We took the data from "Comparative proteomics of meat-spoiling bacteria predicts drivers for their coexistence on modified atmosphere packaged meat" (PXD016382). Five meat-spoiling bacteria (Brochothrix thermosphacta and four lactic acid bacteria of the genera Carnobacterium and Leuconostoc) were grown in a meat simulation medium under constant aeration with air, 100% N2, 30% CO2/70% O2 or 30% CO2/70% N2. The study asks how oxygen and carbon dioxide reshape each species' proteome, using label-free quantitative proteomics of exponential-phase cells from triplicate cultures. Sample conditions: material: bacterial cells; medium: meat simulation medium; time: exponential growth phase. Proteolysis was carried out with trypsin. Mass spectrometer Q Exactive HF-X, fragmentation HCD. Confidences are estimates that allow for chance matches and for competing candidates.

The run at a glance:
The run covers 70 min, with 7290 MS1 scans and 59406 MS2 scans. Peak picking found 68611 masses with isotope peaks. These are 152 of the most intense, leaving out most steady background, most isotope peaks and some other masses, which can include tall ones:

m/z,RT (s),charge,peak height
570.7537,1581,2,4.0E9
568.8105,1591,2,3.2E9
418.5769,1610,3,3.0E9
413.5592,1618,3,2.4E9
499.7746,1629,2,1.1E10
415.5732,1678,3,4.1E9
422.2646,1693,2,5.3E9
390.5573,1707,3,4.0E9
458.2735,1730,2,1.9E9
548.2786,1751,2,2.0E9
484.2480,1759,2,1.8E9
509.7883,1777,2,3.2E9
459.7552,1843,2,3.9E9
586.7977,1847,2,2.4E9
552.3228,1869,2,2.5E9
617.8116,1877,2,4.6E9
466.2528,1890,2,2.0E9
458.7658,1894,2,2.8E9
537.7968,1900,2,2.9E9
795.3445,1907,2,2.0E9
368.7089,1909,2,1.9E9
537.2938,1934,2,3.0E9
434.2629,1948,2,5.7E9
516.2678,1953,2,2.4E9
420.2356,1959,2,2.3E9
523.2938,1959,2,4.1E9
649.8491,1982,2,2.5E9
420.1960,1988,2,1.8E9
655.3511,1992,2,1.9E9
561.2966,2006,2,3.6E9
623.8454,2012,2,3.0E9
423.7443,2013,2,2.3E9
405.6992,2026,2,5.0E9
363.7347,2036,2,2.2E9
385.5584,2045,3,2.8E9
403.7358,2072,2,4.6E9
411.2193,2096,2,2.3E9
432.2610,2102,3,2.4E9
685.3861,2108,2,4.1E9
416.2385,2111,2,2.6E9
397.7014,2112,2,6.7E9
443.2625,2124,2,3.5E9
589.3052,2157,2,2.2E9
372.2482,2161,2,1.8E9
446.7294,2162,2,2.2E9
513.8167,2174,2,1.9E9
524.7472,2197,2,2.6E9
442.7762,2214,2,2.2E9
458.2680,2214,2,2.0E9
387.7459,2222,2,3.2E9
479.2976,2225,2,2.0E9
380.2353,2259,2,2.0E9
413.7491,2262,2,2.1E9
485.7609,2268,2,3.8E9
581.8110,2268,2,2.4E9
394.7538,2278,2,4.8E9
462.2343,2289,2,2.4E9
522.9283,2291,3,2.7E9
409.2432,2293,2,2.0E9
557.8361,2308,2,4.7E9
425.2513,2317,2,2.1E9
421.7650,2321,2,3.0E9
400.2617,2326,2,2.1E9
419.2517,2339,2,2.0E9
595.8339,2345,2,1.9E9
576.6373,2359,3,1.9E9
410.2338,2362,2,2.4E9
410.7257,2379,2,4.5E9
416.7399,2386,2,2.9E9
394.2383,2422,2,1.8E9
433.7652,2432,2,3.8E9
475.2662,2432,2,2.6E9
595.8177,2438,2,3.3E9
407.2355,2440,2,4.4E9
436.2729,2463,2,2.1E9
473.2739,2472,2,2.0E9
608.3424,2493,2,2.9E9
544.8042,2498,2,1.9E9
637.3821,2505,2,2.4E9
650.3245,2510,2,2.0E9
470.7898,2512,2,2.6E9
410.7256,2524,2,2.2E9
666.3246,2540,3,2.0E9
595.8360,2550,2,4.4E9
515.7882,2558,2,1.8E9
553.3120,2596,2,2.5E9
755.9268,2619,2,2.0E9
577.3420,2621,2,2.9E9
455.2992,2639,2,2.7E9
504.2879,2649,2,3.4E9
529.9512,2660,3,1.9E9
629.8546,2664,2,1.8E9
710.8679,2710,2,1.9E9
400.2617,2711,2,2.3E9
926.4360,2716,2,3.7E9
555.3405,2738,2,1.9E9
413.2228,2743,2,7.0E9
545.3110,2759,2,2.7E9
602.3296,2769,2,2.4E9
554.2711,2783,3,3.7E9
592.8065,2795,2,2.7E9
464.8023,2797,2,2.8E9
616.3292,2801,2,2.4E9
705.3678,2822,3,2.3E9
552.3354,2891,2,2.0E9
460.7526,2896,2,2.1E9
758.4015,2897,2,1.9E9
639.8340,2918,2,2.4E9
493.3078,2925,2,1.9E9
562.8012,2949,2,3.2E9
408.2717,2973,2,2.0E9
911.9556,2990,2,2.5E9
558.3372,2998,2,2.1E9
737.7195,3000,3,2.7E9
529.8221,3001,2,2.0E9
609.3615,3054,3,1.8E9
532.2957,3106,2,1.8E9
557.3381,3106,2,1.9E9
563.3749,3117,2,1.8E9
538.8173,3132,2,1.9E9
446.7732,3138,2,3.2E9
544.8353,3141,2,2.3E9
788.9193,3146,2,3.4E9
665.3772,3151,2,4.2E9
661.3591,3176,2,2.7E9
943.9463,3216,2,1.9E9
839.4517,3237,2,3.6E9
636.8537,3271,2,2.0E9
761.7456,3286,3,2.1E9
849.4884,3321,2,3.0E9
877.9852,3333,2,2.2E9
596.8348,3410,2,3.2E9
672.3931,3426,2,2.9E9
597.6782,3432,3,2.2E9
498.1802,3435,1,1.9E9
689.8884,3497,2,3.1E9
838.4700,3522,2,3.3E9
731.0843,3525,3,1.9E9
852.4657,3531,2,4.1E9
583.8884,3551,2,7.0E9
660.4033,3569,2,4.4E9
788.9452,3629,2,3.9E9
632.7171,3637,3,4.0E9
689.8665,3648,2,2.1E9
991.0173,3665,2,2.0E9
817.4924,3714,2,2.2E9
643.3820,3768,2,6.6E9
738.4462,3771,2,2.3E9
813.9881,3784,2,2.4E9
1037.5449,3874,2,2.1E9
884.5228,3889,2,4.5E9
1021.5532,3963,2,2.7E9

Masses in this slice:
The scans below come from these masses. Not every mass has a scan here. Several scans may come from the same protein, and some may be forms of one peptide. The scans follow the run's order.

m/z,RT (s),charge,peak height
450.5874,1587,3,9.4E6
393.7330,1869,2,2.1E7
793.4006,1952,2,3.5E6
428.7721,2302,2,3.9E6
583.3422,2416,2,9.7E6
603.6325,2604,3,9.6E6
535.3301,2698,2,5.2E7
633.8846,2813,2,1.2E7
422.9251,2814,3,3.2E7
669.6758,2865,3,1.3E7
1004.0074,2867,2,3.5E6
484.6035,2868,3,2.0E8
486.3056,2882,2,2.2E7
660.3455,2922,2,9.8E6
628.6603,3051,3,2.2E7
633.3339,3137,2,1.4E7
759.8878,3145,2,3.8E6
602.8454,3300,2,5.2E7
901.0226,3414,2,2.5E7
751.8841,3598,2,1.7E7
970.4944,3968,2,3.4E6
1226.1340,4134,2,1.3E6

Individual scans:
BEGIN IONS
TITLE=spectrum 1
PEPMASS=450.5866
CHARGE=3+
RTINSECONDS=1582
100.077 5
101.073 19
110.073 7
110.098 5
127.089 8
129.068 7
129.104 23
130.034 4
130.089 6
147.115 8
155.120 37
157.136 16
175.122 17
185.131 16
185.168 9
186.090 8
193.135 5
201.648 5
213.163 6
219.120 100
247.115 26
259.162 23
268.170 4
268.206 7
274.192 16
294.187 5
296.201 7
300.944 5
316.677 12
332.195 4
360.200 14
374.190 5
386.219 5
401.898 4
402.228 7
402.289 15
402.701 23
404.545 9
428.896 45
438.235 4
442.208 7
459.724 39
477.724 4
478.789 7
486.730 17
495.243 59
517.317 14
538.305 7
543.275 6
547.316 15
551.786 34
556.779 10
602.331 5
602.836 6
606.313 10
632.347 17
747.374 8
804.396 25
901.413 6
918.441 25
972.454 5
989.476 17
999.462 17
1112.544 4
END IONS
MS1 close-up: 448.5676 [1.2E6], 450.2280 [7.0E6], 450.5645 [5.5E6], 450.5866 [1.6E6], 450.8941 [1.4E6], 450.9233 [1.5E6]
Suggested sequence: GAQHLRPDLSQK (0.90)
From: chorismate mutase (aroH, A0A291BZZ2)
Matched peaks: 101.073 (a2); 110.073 (immonium H); 129.068 (b2); 129.104 (y1-H2O); 130.089 (y1-NH3); 147.115 (y1); 332.195 (b6 2+); 438.235 (b8 2+); 478.789 (y8 2+); 547.316 (y9 2+); 602.331 (b11 2+); 602.836 (y10-NH3 2+)
Apparently also in the isolation window: M[Oxidation]VIANGDDDKVR/3 at m/z 450.23, with 175.122 (y1); 247.115 (b2); 274.192 (y2); 360.200 (b3); 402.289 (y3); 517.317 (y4); 632.347 (y5); 747.374 (y6); 804.396 (y7); 918.441 (y8); 989.476 (y9)

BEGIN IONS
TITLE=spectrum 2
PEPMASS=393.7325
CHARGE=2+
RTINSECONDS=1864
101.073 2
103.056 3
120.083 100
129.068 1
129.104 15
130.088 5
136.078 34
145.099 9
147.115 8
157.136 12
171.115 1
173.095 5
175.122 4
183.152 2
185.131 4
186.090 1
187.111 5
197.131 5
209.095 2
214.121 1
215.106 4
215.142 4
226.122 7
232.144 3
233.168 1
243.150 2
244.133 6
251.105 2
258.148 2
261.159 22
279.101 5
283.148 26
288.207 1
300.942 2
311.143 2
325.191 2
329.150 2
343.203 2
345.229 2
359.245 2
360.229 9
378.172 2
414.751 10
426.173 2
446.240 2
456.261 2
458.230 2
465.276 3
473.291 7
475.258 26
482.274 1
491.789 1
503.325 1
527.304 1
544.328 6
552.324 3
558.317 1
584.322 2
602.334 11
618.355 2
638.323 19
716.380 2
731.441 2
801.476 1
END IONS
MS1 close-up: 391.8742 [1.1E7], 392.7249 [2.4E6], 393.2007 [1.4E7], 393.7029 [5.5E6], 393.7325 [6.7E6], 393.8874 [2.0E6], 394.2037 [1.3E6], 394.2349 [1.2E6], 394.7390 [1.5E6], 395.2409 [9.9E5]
Suggested sequence: ALEQIGR (0.85); or another sequence or form (0.15)
From: Diadenylate cyclase (cdaA, A0A2X0R0G6)
Matched peaks: 101.073 (immonium Q); 157.136 (a2); 175.122 (y1); 185.131 (b2); 232.144 (y2); 345.229 (y3); 456.261 (y4-NH3); 473.291 (y4); 584.322 (y5-H2O); 602.334 (y5)

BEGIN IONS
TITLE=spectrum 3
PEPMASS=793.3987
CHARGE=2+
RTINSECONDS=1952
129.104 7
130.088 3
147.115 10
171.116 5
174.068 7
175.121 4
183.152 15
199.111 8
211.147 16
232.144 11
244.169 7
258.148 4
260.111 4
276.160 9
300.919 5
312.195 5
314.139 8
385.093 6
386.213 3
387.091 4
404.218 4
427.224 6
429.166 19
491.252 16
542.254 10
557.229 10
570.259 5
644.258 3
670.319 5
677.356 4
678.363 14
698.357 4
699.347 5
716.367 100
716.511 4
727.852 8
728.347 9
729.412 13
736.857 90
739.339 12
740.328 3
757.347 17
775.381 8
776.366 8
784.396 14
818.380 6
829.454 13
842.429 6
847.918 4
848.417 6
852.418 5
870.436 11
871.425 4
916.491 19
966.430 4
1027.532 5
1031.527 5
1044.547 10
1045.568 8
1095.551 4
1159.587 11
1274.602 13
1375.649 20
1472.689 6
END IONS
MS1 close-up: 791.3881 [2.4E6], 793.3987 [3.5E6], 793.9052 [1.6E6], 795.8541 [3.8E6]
Suggested sequence: IPTDDQSLPQSQEK (0.99)
From: DUF1189 domain-containing protein (CNY62_01920, A0A1D2LTE8)
Matched peaks: 129.104 (y1-H2O); 130.088 (y1-NH3); 147.115 (y1); 171.116 (internal-PT-CO); 183.152 (a2); 199.111 (internal-PT); 211.147 (b2); 258.148 (y2-H2O); 276.160 (y2); 312.195 (b3); 314.139 (internal-PTD); 386.213 (y3-H2O); 404.218 (y3); 427.224 (b4); 429.166 (internal-PTDD); 491.252 (y4); 542.254 (b5); 557.229 (internal-PTDDQ); 570.259 (internal-PQSQE); 644.258 (internal-PTDDQS); 670.319 (b6); 698.357 (y6-H2O); 699.347 (y6-NH3); 716.367 (y6); 727.852 (y13-H2O 2+); 728.347 (y13-NH3 2+); 736.857 (y13 2+); 739.339 (b7-H2O); 740.328 (b7-NH3); 757.347 (b7); 784.396 (precursor-H2O 2+); 829.454 (y7); 852.418 (b8-H2O); 870.436 (b8); 916.491 (y8); 1027.532 (y9-NH3); 1044.547 (y9); 1095.551 (b10); 1159.587 (y10); 1274.602 (y11); 1375.649 (y12)

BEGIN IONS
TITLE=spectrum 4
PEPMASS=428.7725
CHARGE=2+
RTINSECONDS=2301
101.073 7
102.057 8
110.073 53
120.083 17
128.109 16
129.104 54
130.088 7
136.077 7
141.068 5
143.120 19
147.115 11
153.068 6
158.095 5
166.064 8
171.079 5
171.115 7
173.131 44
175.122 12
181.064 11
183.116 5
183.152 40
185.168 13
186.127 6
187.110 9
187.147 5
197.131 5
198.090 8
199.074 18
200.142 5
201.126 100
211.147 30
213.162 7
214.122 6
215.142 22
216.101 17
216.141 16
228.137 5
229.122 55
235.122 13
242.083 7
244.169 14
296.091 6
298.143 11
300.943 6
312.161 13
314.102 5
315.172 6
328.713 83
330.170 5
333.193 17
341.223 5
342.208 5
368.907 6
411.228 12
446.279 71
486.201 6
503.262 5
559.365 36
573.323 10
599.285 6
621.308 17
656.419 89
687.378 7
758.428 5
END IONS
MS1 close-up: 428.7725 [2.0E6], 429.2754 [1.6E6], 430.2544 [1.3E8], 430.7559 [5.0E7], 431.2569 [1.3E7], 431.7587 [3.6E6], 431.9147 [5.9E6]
Suggested sequence: VTPLLASR (0.99)
From: DUF218 domain-containing protein (CNY62_04020, A0A1D2LUT9)
Matched peaks: 158.095 (y1-NH3); 173.131 (a2); 175.122 (y1); 183.116 (b2-H2O); 183.152 (internal-PL-CO); 201.126 (b2); 211.147 (internal-PL); 328.713 (y6 2+); 333.193 (y3); 446.279 (y4); 559.365 (y5); 656.419 (y6)

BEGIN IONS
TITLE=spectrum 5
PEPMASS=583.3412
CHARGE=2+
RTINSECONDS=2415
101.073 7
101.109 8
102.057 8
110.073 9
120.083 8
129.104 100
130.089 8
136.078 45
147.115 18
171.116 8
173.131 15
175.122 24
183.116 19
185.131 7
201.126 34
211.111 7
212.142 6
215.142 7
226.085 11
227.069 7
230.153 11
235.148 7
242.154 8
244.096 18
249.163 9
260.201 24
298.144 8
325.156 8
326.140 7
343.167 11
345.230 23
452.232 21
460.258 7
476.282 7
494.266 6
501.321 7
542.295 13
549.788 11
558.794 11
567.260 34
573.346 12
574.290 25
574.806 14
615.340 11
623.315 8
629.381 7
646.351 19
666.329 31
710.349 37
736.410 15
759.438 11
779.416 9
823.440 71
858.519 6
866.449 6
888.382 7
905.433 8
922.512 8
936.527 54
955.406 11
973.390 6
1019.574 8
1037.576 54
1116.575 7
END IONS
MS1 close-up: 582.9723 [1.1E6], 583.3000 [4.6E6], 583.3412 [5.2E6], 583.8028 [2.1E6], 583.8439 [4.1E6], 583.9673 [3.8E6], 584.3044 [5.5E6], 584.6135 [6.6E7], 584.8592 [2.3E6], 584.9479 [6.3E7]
Suggested sequence: KTISYLDAVR (0.99)
From: DUF1189 domain-containing protein (CNY62_01920, A0A1D2LTE8)
Matched peaks: 101.109 (a1); 136.078 (immonium Y); 175.122 (y1); 212.142 (b2-H2O); 230.153 (b2); 345.230 (y3); 460.258 (y4); 573.346 (y5); 736.410 (y6); 823.440 (y7); 936.527 (y8); 1019.574 (y9-H2O); 1037.576 (y9)

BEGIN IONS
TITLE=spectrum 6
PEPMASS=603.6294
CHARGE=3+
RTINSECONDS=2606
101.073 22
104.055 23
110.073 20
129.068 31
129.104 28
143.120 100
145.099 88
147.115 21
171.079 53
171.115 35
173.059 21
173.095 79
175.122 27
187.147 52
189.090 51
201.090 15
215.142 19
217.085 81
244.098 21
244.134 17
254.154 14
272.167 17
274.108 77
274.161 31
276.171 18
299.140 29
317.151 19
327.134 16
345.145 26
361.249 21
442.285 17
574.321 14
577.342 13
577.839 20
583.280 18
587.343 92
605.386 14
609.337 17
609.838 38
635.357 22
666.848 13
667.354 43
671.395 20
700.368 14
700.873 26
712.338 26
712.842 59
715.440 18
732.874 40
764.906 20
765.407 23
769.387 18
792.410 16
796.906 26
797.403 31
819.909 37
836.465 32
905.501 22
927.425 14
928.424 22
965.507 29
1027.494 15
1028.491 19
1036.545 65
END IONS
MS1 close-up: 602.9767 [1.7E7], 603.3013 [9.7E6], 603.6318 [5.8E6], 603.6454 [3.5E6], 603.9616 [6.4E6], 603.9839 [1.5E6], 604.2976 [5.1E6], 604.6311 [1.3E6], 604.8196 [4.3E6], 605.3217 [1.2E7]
Suggested sequence: none found

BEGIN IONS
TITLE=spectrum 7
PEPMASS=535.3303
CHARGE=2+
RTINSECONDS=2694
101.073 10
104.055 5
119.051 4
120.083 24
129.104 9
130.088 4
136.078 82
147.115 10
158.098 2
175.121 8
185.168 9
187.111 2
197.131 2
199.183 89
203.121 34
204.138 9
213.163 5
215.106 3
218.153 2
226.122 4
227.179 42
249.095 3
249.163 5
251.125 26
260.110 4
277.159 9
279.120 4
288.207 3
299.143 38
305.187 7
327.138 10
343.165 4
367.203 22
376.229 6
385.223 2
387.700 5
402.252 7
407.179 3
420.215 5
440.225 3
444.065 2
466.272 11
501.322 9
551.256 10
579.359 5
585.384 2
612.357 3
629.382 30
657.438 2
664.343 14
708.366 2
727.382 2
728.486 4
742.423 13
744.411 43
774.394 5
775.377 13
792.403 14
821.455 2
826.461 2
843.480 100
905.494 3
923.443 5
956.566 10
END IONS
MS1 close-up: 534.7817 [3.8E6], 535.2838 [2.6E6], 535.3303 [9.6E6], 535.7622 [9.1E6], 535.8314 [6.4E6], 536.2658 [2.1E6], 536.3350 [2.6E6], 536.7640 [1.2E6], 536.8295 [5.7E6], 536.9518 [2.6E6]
Suggested sequence: IIVDQVNLR (0.99)
From: Ethanolamine ammonia-lyase large subunit (eutB, A0A1D2LK93)
Matched peaks: 101.073 (immonium Q); 175.121 (y1); 185.168 (internal-IV-CO); 187.111 (internal-VD-CO); 199.183 (a2); 213.163 (internal-IV); 215.106 (internal-VD); 227.179 (b2); 288.207 (y2); 343.165 (internal-VDQ); 385.223 (y3-NH3); 402.252 (y3); 501.322 (y4); 612.357 (y5-NH3); 629.382 (y5); 727.382 (y6-NH3); 744.411 (y6); 826.461 (y7-NH3); 843.480 (y7); 956.566 (y8)
Apparently also in the isolation window: FMQLMDSAK/2 at m/z 535.76, with 147.115 (y1); 218.153 (y2); 279.120 (b2); 305.187 (y3); 407.179 (b3); 420.215 (y4); 551.256 (y5); 664.343 (y6); 792.403 (y7); 923.443 (y8)

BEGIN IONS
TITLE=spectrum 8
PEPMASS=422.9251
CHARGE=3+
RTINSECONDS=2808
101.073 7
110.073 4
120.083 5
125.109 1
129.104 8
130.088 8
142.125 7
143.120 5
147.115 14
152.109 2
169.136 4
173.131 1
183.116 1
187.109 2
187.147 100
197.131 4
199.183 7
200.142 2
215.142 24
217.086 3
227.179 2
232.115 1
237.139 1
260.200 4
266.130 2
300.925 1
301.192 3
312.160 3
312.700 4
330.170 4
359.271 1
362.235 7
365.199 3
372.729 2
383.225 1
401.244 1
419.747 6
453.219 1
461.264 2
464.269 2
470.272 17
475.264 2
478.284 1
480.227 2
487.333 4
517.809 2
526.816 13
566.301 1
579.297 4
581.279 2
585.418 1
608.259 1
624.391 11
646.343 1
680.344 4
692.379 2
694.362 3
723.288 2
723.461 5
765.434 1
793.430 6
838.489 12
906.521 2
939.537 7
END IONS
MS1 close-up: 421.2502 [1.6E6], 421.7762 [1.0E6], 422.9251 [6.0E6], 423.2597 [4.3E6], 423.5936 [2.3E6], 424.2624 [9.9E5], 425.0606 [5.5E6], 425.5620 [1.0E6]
Suggested sequence: TLLTDVHQVIK (0.99)
From: DUF1189 domain-containing protein (CNY62_01920, A0A1D2LTE8)
Matched peaks: 101.073 (immonium Q); 110.073 (immonium H); 129.104 (y1-H2O); 130.088 (y1-NH3); 147.115 (y1); 187.147 (a2); 197.131 (b2-H2O); 199.183 (internal-LL-CO); 215.142 (b2); 217.086 (internal-TD); 227.179 (internal-LL); 237.139 (internal-VH); 260.200 (y2); 266.130 (internal-HQ); 312.160 (internal-LTD-H2O); 312.700 (y5 2+); 330.170 (internal-LTD); 359.271 (y3); 362.235 (y6 2+); 365.199 (internal-VHQ); 419.747 (y7 2+); 461.264 (y8-H2O 2+); 464.269 (internal-VHQV); 470.272 (y8 2+); 478.284 (internal-HQVI); 480.227 (internal-DVHQ); 487.333 (y4); 517.809 (y9-H2O 2+); 526.816 (y9 2+); 624.391 (y5); 723.461 (y6); 838.489 (y7); 939.537 (y8)

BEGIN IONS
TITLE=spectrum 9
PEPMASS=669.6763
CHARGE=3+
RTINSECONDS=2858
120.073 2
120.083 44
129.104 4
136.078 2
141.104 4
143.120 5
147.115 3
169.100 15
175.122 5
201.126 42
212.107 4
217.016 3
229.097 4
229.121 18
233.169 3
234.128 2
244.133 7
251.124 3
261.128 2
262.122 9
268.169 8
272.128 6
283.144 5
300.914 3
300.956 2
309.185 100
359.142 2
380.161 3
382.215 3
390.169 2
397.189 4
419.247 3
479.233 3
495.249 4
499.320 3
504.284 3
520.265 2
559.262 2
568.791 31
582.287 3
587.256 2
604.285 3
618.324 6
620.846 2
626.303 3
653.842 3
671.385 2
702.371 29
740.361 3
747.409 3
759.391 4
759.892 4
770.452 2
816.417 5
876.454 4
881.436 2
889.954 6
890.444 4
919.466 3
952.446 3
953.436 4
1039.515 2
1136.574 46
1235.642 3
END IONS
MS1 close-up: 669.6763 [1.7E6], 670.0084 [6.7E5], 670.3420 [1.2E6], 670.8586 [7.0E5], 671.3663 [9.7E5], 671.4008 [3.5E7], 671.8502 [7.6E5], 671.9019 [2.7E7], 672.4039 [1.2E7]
Suggested sequence: DLFNNPAVPYEKDEVTR (0.99)
From: Ethanolamine ammonia-lyase large subunit (eutB, A0A1D2LK93)
Matched peaks: 120.083 (immonium F); 136.078 (immonium Y); 141.104 (internal-PA-CO); 169.100 (internal-PA); 175.122 (y1); 201.126 (a2); 212.107 (internal-NP); 229.097 (internal-NN); 229.121 (b2); 234.128 (internal-FN-CO); 244.133 (y4-NH3 2+); 261.128 (internal-PY); 262.122 (internal-FN); 268.169 (internal-PAV); 283.144 (internal-NPA); 382.215 (internal-NPAV); 390.169 (internal-PYE); 397.189 (internal-NNPA); 504.284 (y4); 520.265 (y8 2+); 568.791 (y9 2+); 587.256 (b5-NH3); 604.285 (b5); 618.324 (y10 2+); 653.842 (y11 2+); 702.371 (y12 2+); 747.409 (y6); 759.391 (y13 2+); 759.892 (y13 2+ isotope); 816.417 (y14 2+); 876.454 (y7); 881.436 (y15-NH3 2+); 889.954 (y15 2+); 1039.515 (y8); 1136.574 (y9); 1235.642 (y10)

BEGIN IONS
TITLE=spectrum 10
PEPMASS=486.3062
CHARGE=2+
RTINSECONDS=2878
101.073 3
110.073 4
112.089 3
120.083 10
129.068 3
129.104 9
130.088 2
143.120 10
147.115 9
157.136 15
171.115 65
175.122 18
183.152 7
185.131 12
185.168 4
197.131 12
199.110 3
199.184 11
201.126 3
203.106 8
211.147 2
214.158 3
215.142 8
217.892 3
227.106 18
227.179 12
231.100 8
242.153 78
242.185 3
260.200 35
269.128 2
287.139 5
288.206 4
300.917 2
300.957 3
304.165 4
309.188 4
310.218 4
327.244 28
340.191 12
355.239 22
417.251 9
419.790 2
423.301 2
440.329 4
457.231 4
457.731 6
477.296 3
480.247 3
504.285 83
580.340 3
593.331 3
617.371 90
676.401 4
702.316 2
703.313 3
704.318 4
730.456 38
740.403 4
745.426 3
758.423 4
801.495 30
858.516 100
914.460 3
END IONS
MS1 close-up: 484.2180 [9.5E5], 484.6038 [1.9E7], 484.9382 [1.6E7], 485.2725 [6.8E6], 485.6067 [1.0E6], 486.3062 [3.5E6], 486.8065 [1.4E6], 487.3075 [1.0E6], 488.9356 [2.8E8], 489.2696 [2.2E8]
Suggested sequence: IGALISIER (0.99)
From: Diadenylate cyclase (cdaA, A0A2X0R0G6)
Matched peaks: 101.073 (internal-GA-CO); 112.089 (immonium R-NH3); 129.068 (internal-GA); 143.120 (a2); 157.136 (internal-AL-CO); 171.115 (b2); 175.122 (y1); 185.131 (internal-AL); 199.184 (internal-LI-CO); 201.126 (internal-IS); 214.158 (a3); 227.179 (internal-LI); 242.153 (b3); 287.139 (y2-NH3); 304.165 (y2); 309.188 (y5 2+); 327.244 (a4); 355.239 (b4); 417.251 (y3); 477.296 (precursor-H2O 2+); 504.285 (y4); 617.371 (y5); 730.456 (y6); 801.495 (y7); 858.516 (y8)

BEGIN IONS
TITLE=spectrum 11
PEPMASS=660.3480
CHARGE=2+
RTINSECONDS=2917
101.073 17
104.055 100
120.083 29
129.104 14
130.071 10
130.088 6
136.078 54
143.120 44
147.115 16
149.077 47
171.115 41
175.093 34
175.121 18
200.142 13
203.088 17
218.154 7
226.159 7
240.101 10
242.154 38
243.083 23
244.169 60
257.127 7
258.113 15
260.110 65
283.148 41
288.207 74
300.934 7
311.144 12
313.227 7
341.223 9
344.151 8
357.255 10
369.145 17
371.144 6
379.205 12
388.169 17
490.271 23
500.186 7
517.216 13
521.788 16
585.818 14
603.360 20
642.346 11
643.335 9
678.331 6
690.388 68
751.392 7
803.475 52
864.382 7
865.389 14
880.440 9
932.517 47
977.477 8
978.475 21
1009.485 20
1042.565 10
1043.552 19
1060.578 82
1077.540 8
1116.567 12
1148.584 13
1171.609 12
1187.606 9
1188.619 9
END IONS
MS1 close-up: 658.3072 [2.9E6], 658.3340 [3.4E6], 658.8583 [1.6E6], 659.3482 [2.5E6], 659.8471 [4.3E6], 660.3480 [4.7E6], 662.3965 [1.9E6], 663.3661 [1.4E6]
Suggested sequence: MQQELSLSDLR (0.99)
From: Diadenylate cyclase (cdaA, A0A2X0R0G6)
Matched peaks: 101.073 (immonium Q); 104.055 (immonium M); 175.121 (y1); 240.101 (internal-QE-H2O); 243.083 (b2-NH3); 257.127 (internal-QQ); 258.113 (internal-QE); 260.110 (b2); 288.207 (y2); 371.144 (b3-NH3); 388.169 (b3); 490.271 (y4); 500.186 (b4-NH3); 517.216 (b4); 521.788 (y9-H2O 2+); 585.818 (y10-H2O 2+); 603.360 (y5); 690.388 (y6); 803.475 (y7); 932.517 (y8); 1042.565 (y9-H2O); 1043.552 (y9-NH3); 1060.578 (y9); 1171.609 (y10-NH3)

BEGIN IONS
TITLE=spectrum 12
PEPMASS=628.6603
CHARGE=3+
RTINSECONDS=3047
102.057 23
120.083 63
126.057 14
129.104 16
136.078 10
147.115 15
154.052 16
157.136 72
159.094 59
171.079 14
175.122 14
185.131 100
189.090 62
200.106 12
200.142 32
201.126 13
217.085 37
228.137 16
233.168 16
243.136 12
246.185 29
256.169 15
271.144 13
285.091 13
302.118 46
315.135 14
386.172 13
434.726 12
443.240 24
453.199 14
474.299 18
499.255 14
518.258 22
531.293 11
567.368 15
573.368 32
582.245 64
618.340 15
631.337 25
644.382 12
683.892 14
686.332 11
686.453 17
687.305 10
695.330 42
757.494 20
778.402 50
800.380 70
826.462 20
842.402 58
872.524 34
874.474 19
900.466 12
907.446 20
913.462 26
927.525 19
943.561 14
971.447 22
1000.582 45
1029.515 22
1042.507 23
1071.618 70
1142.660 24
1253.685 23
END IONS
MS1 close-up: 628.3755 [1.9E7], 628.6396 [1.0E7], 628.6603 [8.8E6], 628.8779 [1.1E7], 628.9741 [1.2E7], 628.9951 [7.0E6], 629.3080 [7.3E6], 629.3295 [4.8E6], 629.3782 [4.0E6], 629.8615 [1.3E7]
Suggested sequence: SEWDIPTQTC[Carbamidomethyl]VLAHVK (0.99)
From: Ethanolamine ammonia-lyase large subunit (eutB, A0A1D2LK93)
Matched peaks: 102.057 (immonium E); 129.104 (y1-H2O); 147.115 (y1); 159.094 (immonium W); 189.090 (a2); 217.085 (b2); 246.185 (y2); 567.368 (y5); 618.340 (y11-H2O 2+); 683.892 (y12 2+); 927.525 (y8); 1253.685 (y11)

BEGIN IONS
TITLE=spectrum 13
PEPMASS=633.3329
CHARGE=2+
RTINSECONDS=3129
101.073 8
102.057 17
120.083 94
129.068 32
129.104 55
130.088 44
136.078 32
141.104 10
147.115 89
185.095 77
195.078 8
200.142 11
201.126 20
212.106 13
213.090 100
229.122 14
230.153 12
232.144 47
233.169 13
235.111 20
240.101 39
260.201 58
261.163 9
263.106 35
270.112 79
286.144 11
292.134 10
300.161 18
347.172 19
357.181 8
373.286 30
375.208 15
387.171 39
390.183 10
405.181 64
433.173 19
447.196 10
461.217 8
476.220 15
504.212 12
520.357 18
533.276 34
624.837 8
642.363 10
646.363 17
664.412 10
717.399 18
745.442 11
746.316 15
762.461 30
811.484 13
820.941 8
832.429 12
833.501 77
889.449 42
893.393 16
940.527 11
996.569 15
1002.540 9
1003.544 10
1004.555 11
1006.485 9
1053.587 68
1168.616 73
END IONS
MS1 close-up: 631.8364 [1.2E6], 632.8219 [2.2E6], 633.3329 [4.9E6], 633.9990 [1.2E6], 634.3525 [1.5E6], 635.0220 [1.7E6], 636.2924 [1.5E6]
Suggested sequence: PDGYAQNFLIK (0.90)
From: Large ribosomal subunit protein bL9 (rplI, A0A1D2L124)
Matched peaks: 101.073 (immonium Q); 120.083 (immonium F); 129.104 (y1-H2O); 130.088 (y1-NH3); 136.078 (immonium Y); 147.115 (y1); 185.095 (a2); 195.078 (b2-H2O); 213.090 (b2); 233.169 (internal-FL-CO); 235.111 (internal-YA); 260.201 (y2); 261.163 (internal-FL); 270.112 (b3); 292.134 (internal-GYA); 373.286 (y3); 375.208 (internal-NFL); 390.183 (internal-QNF); 476.220 (a5); 504.212 (b5); 520.357 (y4); 745.442 (y6-NH3); 746.316 (b7); 762.461 (y6); 833.501 (y7); 893.393 (b8); 996.569 (y8); 1006.485 (b9); 1053.587 (y9); 1168.616 (y10)

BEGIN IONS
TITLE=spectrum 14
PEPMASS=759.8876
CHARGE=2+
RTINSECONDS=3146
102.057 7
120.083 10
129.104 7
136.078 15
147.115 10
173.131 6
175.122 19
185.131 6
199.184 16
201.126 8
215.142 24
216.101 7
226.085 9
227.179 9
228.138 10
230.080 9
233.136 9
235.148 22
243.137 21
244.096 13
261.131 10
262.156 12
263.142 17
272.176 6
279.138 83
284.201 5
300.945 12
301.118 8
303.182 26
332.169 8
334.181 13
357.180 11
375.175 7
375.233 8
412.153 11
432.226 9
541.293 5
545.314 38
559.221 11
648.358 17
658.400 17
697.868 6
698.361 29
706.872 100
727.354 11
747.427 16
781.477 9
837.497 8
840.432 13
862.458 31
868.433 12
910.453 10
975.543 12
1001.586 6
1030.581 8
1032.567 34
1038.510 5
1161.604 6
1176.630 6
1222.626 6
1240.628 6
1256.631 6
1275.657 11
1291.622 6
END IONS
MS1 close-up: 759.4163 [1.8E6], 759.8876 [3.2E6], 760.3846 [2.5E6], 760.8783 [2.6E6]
Suggested sequence: VYAFQSVM[Oxidation]EVMAK (0.65); or VYAFQSVMEVM[Oxidation]AK (0.20)
The doubt is over which residue is modified.
From: Ethanolamine ammonia-lyase large subunit (eutB, A0A1D2LK93)
Matched peaks, assuming the first: 102.057 (immonium E); 120.083 (immonium F); 129.104 (y1-H2O); 136.078 (immonium Y); 147.115 (y1); 201.126 (y2-NH3); 235.148 (a2); 263.142 (b2); 332.169 (y3-NH3); 334.181 (b3); 910.453 (y8); 1038.510 (y9); 1256.631 (y11)

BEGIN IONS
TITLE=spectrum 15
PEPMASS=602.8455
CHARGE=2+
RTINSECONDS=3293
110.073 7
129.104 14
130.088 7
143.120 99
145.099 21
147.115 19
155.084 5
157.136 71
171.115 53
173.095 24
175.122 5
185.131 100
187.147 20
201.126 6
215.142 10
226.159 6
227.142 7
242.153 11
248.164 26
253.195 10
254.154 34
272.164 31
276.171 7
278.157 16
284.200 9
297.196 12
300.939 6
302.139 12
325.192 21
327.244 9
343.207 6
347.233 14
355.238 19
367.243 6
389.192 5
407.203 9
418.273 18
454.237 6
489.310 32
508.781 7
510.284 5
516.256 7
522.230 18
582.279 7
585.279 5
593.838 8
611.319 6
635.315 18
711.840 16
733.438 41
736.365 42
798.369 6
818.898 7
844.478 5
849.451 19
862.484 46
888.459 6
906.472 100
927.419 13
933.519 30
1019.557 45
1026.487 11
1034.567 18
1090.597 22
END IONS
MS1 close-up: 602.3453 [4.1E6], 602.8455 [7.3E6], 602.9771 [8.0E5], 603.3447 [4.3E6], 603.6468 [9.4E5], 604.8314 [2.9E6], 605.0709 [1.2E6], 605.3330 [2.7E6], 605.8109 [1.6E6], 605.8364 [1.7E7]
Suggested sequence: GLTAEMIAAVTK (0.99)
From: Ethanolamine ammonia-lyase large subunit (eutB, A0A1D2LK93)
Matched peaks: 129.104 (y1-H2O); 130.088 (y1-NH3); 143.120 (a2); 147.115 (y1); 171.115 (b2); 242.153 (internal-AAV); 248.164 (y2); 254.154 (b3-H2O); 272.164 (b3); 302.139 (internal-TAE); 325.192 (b4-H2O); 347.233 (y3); 355.238 (internal-IAAV); 418.273 (y4); 454.237 (b5-H2O); 489.310 (y5); 508.781 (y10-H2O 2+); 585.279 (b6-H2O); 593.838 (precursor-H2O 2+); 733.438 (y7); 844.478 (y8-H2O); 862.484 (y8); 933.519 (y9); 1034.567 (y10)

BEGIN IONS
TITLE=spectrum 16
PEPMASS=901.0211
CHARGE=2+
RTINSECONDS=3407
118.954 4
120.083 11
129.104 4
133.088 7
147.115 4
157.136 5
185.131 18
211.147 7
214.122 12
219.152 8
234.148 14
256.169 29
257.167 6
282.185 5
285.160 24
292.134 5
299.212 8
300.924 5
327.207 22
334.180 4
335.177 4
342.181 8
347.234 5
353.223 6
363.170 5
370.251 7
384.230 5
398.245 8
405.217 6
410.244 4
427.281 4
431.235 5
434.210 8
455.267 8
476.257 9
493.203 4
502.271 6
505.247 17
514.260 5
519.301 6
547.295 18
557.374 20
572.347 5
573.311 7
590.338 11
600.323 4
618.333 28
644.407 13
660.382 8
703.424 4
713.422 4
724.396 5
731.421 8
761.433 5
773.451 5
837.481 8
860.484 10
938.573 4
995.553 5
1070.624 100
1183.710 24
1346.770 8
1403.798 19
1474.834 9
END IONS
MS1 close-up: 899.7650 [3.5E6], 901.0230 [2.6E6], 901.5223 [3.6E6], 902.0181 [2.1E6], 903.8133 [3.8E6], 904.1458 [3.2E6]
Suggested sequence: IAAAAGYLPLSESPLISK (0.99)
From: Diadenylate cyclase (cdaA, A0A2X0R0G6)
Matched peaks: 129.104 (y1-H2O); 147.115 (y1); 157.136 (a2); 185.131 (b2); 211.147 (internal-LP); 214.122 (internal-AAA); 234.148 (y2); 256.169 (b3); 285.160 (internal-AAAA); 292.134 (internal-AGY); 299.212 (a4); 327.207 (b4); 334.180 (internal-GYL); 347.234 (y3); 363.170 (internal-AAGY); 370.251 (a5); 398.245 (b5); 405.217 (internal-AGYL); 431.235 (internal-GYLP); 455.267 (b6); 514.260 (internal-PLSES); 557.374 (y5); 590.338 (a7); 600.323 (b7-H2O); 618.333 (b7); 644.407 (y6); 703.424 (a8); 731.421 (b8); 773.451 (y7); 860.484 (y8); 1070.624 (y10); 1183.710 (y11); 1346.770 (y12); 1403.798 (y13); 1474.834 (y14)

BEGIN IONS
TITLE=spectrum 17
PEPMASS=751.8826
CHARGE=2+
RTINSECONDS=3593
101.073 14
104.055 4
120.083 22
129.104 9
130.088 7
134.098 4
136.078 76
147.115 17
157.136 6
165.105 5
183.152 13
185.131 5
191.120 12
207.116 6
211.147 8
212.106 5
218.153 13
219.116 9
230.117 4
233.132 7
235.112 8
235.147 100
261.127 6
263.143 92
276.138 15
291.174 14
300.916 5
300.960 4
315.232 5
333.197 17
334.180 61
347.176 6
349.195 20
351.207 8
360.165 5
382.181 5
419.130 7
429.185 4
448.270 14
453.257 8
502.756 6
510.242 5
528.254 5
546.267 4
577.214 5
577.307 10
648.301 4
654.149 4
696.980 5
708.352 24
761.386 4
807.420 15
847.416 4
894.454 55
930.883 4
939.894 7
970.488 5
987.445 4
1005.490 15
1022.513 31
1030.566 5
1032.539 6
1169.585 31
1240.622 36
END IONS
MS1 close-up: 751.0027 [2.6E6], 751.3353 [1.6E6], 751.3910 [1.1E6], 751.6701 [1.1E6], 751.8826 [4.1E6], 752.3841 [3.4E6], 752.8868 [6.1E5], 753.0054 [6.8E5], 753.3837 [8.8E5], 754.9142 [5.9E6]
Suggested sequence: VYAFQSVMEVMAK (0.99)
From: Ethanolamine ammonia-lyase large subunit (eutB, A0A1D2LK93)
Matched peaks: 101.073 (immonium Q); 104.055 (immonium M); 120.083 (immonium F); 129.104 (y1-H2O); 130.088 (y1-NH3); 136.078 (immonium Y); 147.115 (y1); 191.120 (internal-AF-CO); 207.116 (internal-YA-CO); 218.153 (y2); 219.116 (internal-AF); 235.112 (internal-YA); 235.147 (a2); 263.143 (b2); 276.138 (internal-FQ); 334.180 (b3); 347.176 (internal-AFQ); 349.195 (y3); 360.165 (internal-VME); 382.181 (internal-YAF); 448.270 (y4); 502.756 (y9-H2O 2+); 510.242 (internal-YAFQ); 577.307 (y5); 708.352 (y6); 807.420 (y7); 894.454 (y8); 1005.490 (y9-NH3); 1022.513 (y9); 1169.585 (y10); 1240.622 (y11)

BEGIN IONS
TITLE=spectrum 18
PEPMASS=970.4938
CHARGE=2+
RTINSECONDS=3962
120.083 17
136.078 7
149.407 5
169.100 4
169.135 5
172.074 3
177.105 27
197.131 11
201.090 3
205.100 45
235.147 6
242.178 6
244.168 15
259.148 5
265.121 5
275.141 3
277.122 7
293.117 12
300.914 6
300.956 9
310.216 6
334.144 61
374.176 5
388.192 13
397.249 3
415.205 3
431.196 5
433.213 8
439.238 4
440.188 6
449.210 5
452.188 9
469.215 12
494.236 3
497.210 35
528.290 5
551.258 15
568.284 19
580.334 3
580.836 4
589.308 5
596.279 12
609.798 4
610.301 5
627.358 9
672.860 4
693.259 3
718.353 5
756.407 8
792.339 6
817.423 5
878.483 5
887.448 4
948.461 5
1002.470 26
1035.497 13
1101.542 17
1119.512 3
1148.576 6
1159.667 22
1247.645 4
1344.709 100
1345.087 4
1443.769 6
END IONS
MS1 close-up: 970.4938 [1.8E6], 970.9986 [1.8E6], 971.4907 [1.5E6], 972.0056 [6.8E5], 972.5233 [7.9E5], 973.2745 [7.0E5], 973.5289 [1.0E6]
Suggested sequence: GFEYVPVISMVEMDVPK (0.99)
From: chorismate mutase (aroH, A0A291BZZ2)
Matched peaks: 120.083 (immonium F); 136.078 (immonium Y); 169.135 (internal-VP-CO); 177.105 (a2); 197.131 (internal-VP); 205.100 (b2); 244.168 (y2); 265.121 (internal-EY-CO); 277.122 (internal-FE); 293.117 (internal-EY); 310.216 (internal-PVI); 334.144 (b3); 397.249 (internal-PVIS); 440.188 (internal-FEY); 469.215 (a4); 497.210 (b4); 528.290 (internal-PVISM); 568.284 (a5); 589.308 (y5); 596.279 (b5); 627.358 (internal-PVISMV); 672.860 (y12 2+); 718.353 (y6); 817.423 (y7); 948.461 (y8); 1035.497 (y9); 1148.576 (y10); 1247.645 (y11); 1344.709 (y12); 1443.769 (y13)

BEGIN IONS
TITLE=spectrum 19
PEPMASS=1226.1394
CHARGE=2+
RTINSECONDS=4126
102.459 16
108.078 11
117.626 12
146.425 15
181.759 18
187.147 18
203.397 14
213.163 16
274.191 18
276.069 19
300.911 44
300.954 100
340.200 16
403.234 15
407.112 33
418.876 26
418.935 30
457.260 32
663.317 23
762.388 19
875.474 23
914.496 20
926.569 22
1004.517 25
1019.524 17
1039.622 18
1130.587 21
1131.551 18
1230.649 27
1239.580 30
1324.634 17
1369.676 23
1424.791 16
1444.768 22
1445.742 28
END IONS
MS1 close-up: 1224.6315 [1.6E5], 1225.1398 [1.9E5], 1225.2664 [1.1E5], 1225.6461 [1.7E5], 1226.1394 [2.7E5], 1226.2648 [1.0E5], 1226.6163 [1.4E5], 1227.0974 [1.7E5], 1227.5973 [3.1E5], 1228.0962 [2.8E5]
Suggested sequence: not identified

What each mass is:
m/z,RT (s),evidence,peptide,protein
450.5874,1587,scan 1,GAQHLRPDLSQK,aroH
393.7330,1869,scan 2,ALEQIGR,cdaA
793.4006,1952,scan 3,IPTDDQSLPQSQEK,DUF1189 domain-containing protein (A0A1D2LTE8)
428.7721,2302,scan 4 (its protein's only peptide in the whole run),VTPLLASR,DUF218 domain-containing protein (A0A1D2LUT9) (rests on one peptide)
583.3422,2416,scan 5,KTISYLDAVR,DUF1189 domain-containing protein (A0A1D2LTE8)
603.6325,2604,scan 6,not assigned,-
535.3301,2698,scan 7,IIVDQVNLR,eutB
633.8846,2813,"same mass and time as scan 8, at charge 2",TLLTDVHQVIK,DUF1189 domain-containing protein (A0A1D2LTE8)
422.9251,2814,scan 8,TLLTDVHQVIK,DUF1189 domain-containing protein (A0A1D2LTE8)
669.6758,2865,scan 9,DLFNNPAVPYEKDEVTR,eutB
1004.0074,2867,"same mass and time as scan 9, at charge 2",DLFNNPAVPYEKDEVTR,eutB
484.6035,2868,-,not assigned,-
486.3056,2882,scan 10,IGALISIER,cdaA
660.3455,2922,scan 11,MQQELSLSDLR,cdaA
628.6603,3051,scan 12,SEWDIPTQTC[Carbamidomethyl]VLAHVK,eutB
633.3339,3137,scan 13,PDGYAQNFLIK,rplI
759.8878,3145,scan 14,VYAFQSVM[Oxidation]EVMAK (site uncertain),eutB
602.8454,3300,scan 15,GLTAEMIAAVTK,eutB
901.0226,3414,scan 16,IAAAAGYLPLSESPLISK,cdaA
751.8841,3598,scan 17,VYAFQSVMEVMAK,eutB
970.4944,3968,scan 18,GFEYVPVISMVEMDVPK,aroH
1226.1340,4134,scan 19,not assigned,-

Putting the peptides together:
- Scans 1 and 18: 2 peptides of chorismate mutase (aroH, A0A291BZZ2). These scans cover residues 67-83 and 111-122 of its 124 residues.
- Scans 2, 10, 11 and 16: 4 peptides of Diadenylate cyclase (cdaA, A0A2X0R0G6). These scans cover residues 85-91, 125-133, 178-195 and 233-243 of its 269 residues.
- Scans 3, 5 and 8: 3 peptides of DUF1189 domain-containing protein (CNY62_01920, A0A1D2LTE8). These scans cover residues 53-63, 198-207 and 252-265 of its 265 residues.
- Scans 7, 9, 12, 14, 15 and 17: 5 peptides of Ethanolamine ammonia-lyase large subunit (eutB, A0A1D2LK93). These scans cover residues 11-23, 58-83, 116-127 and 214-229 of its 454 residues.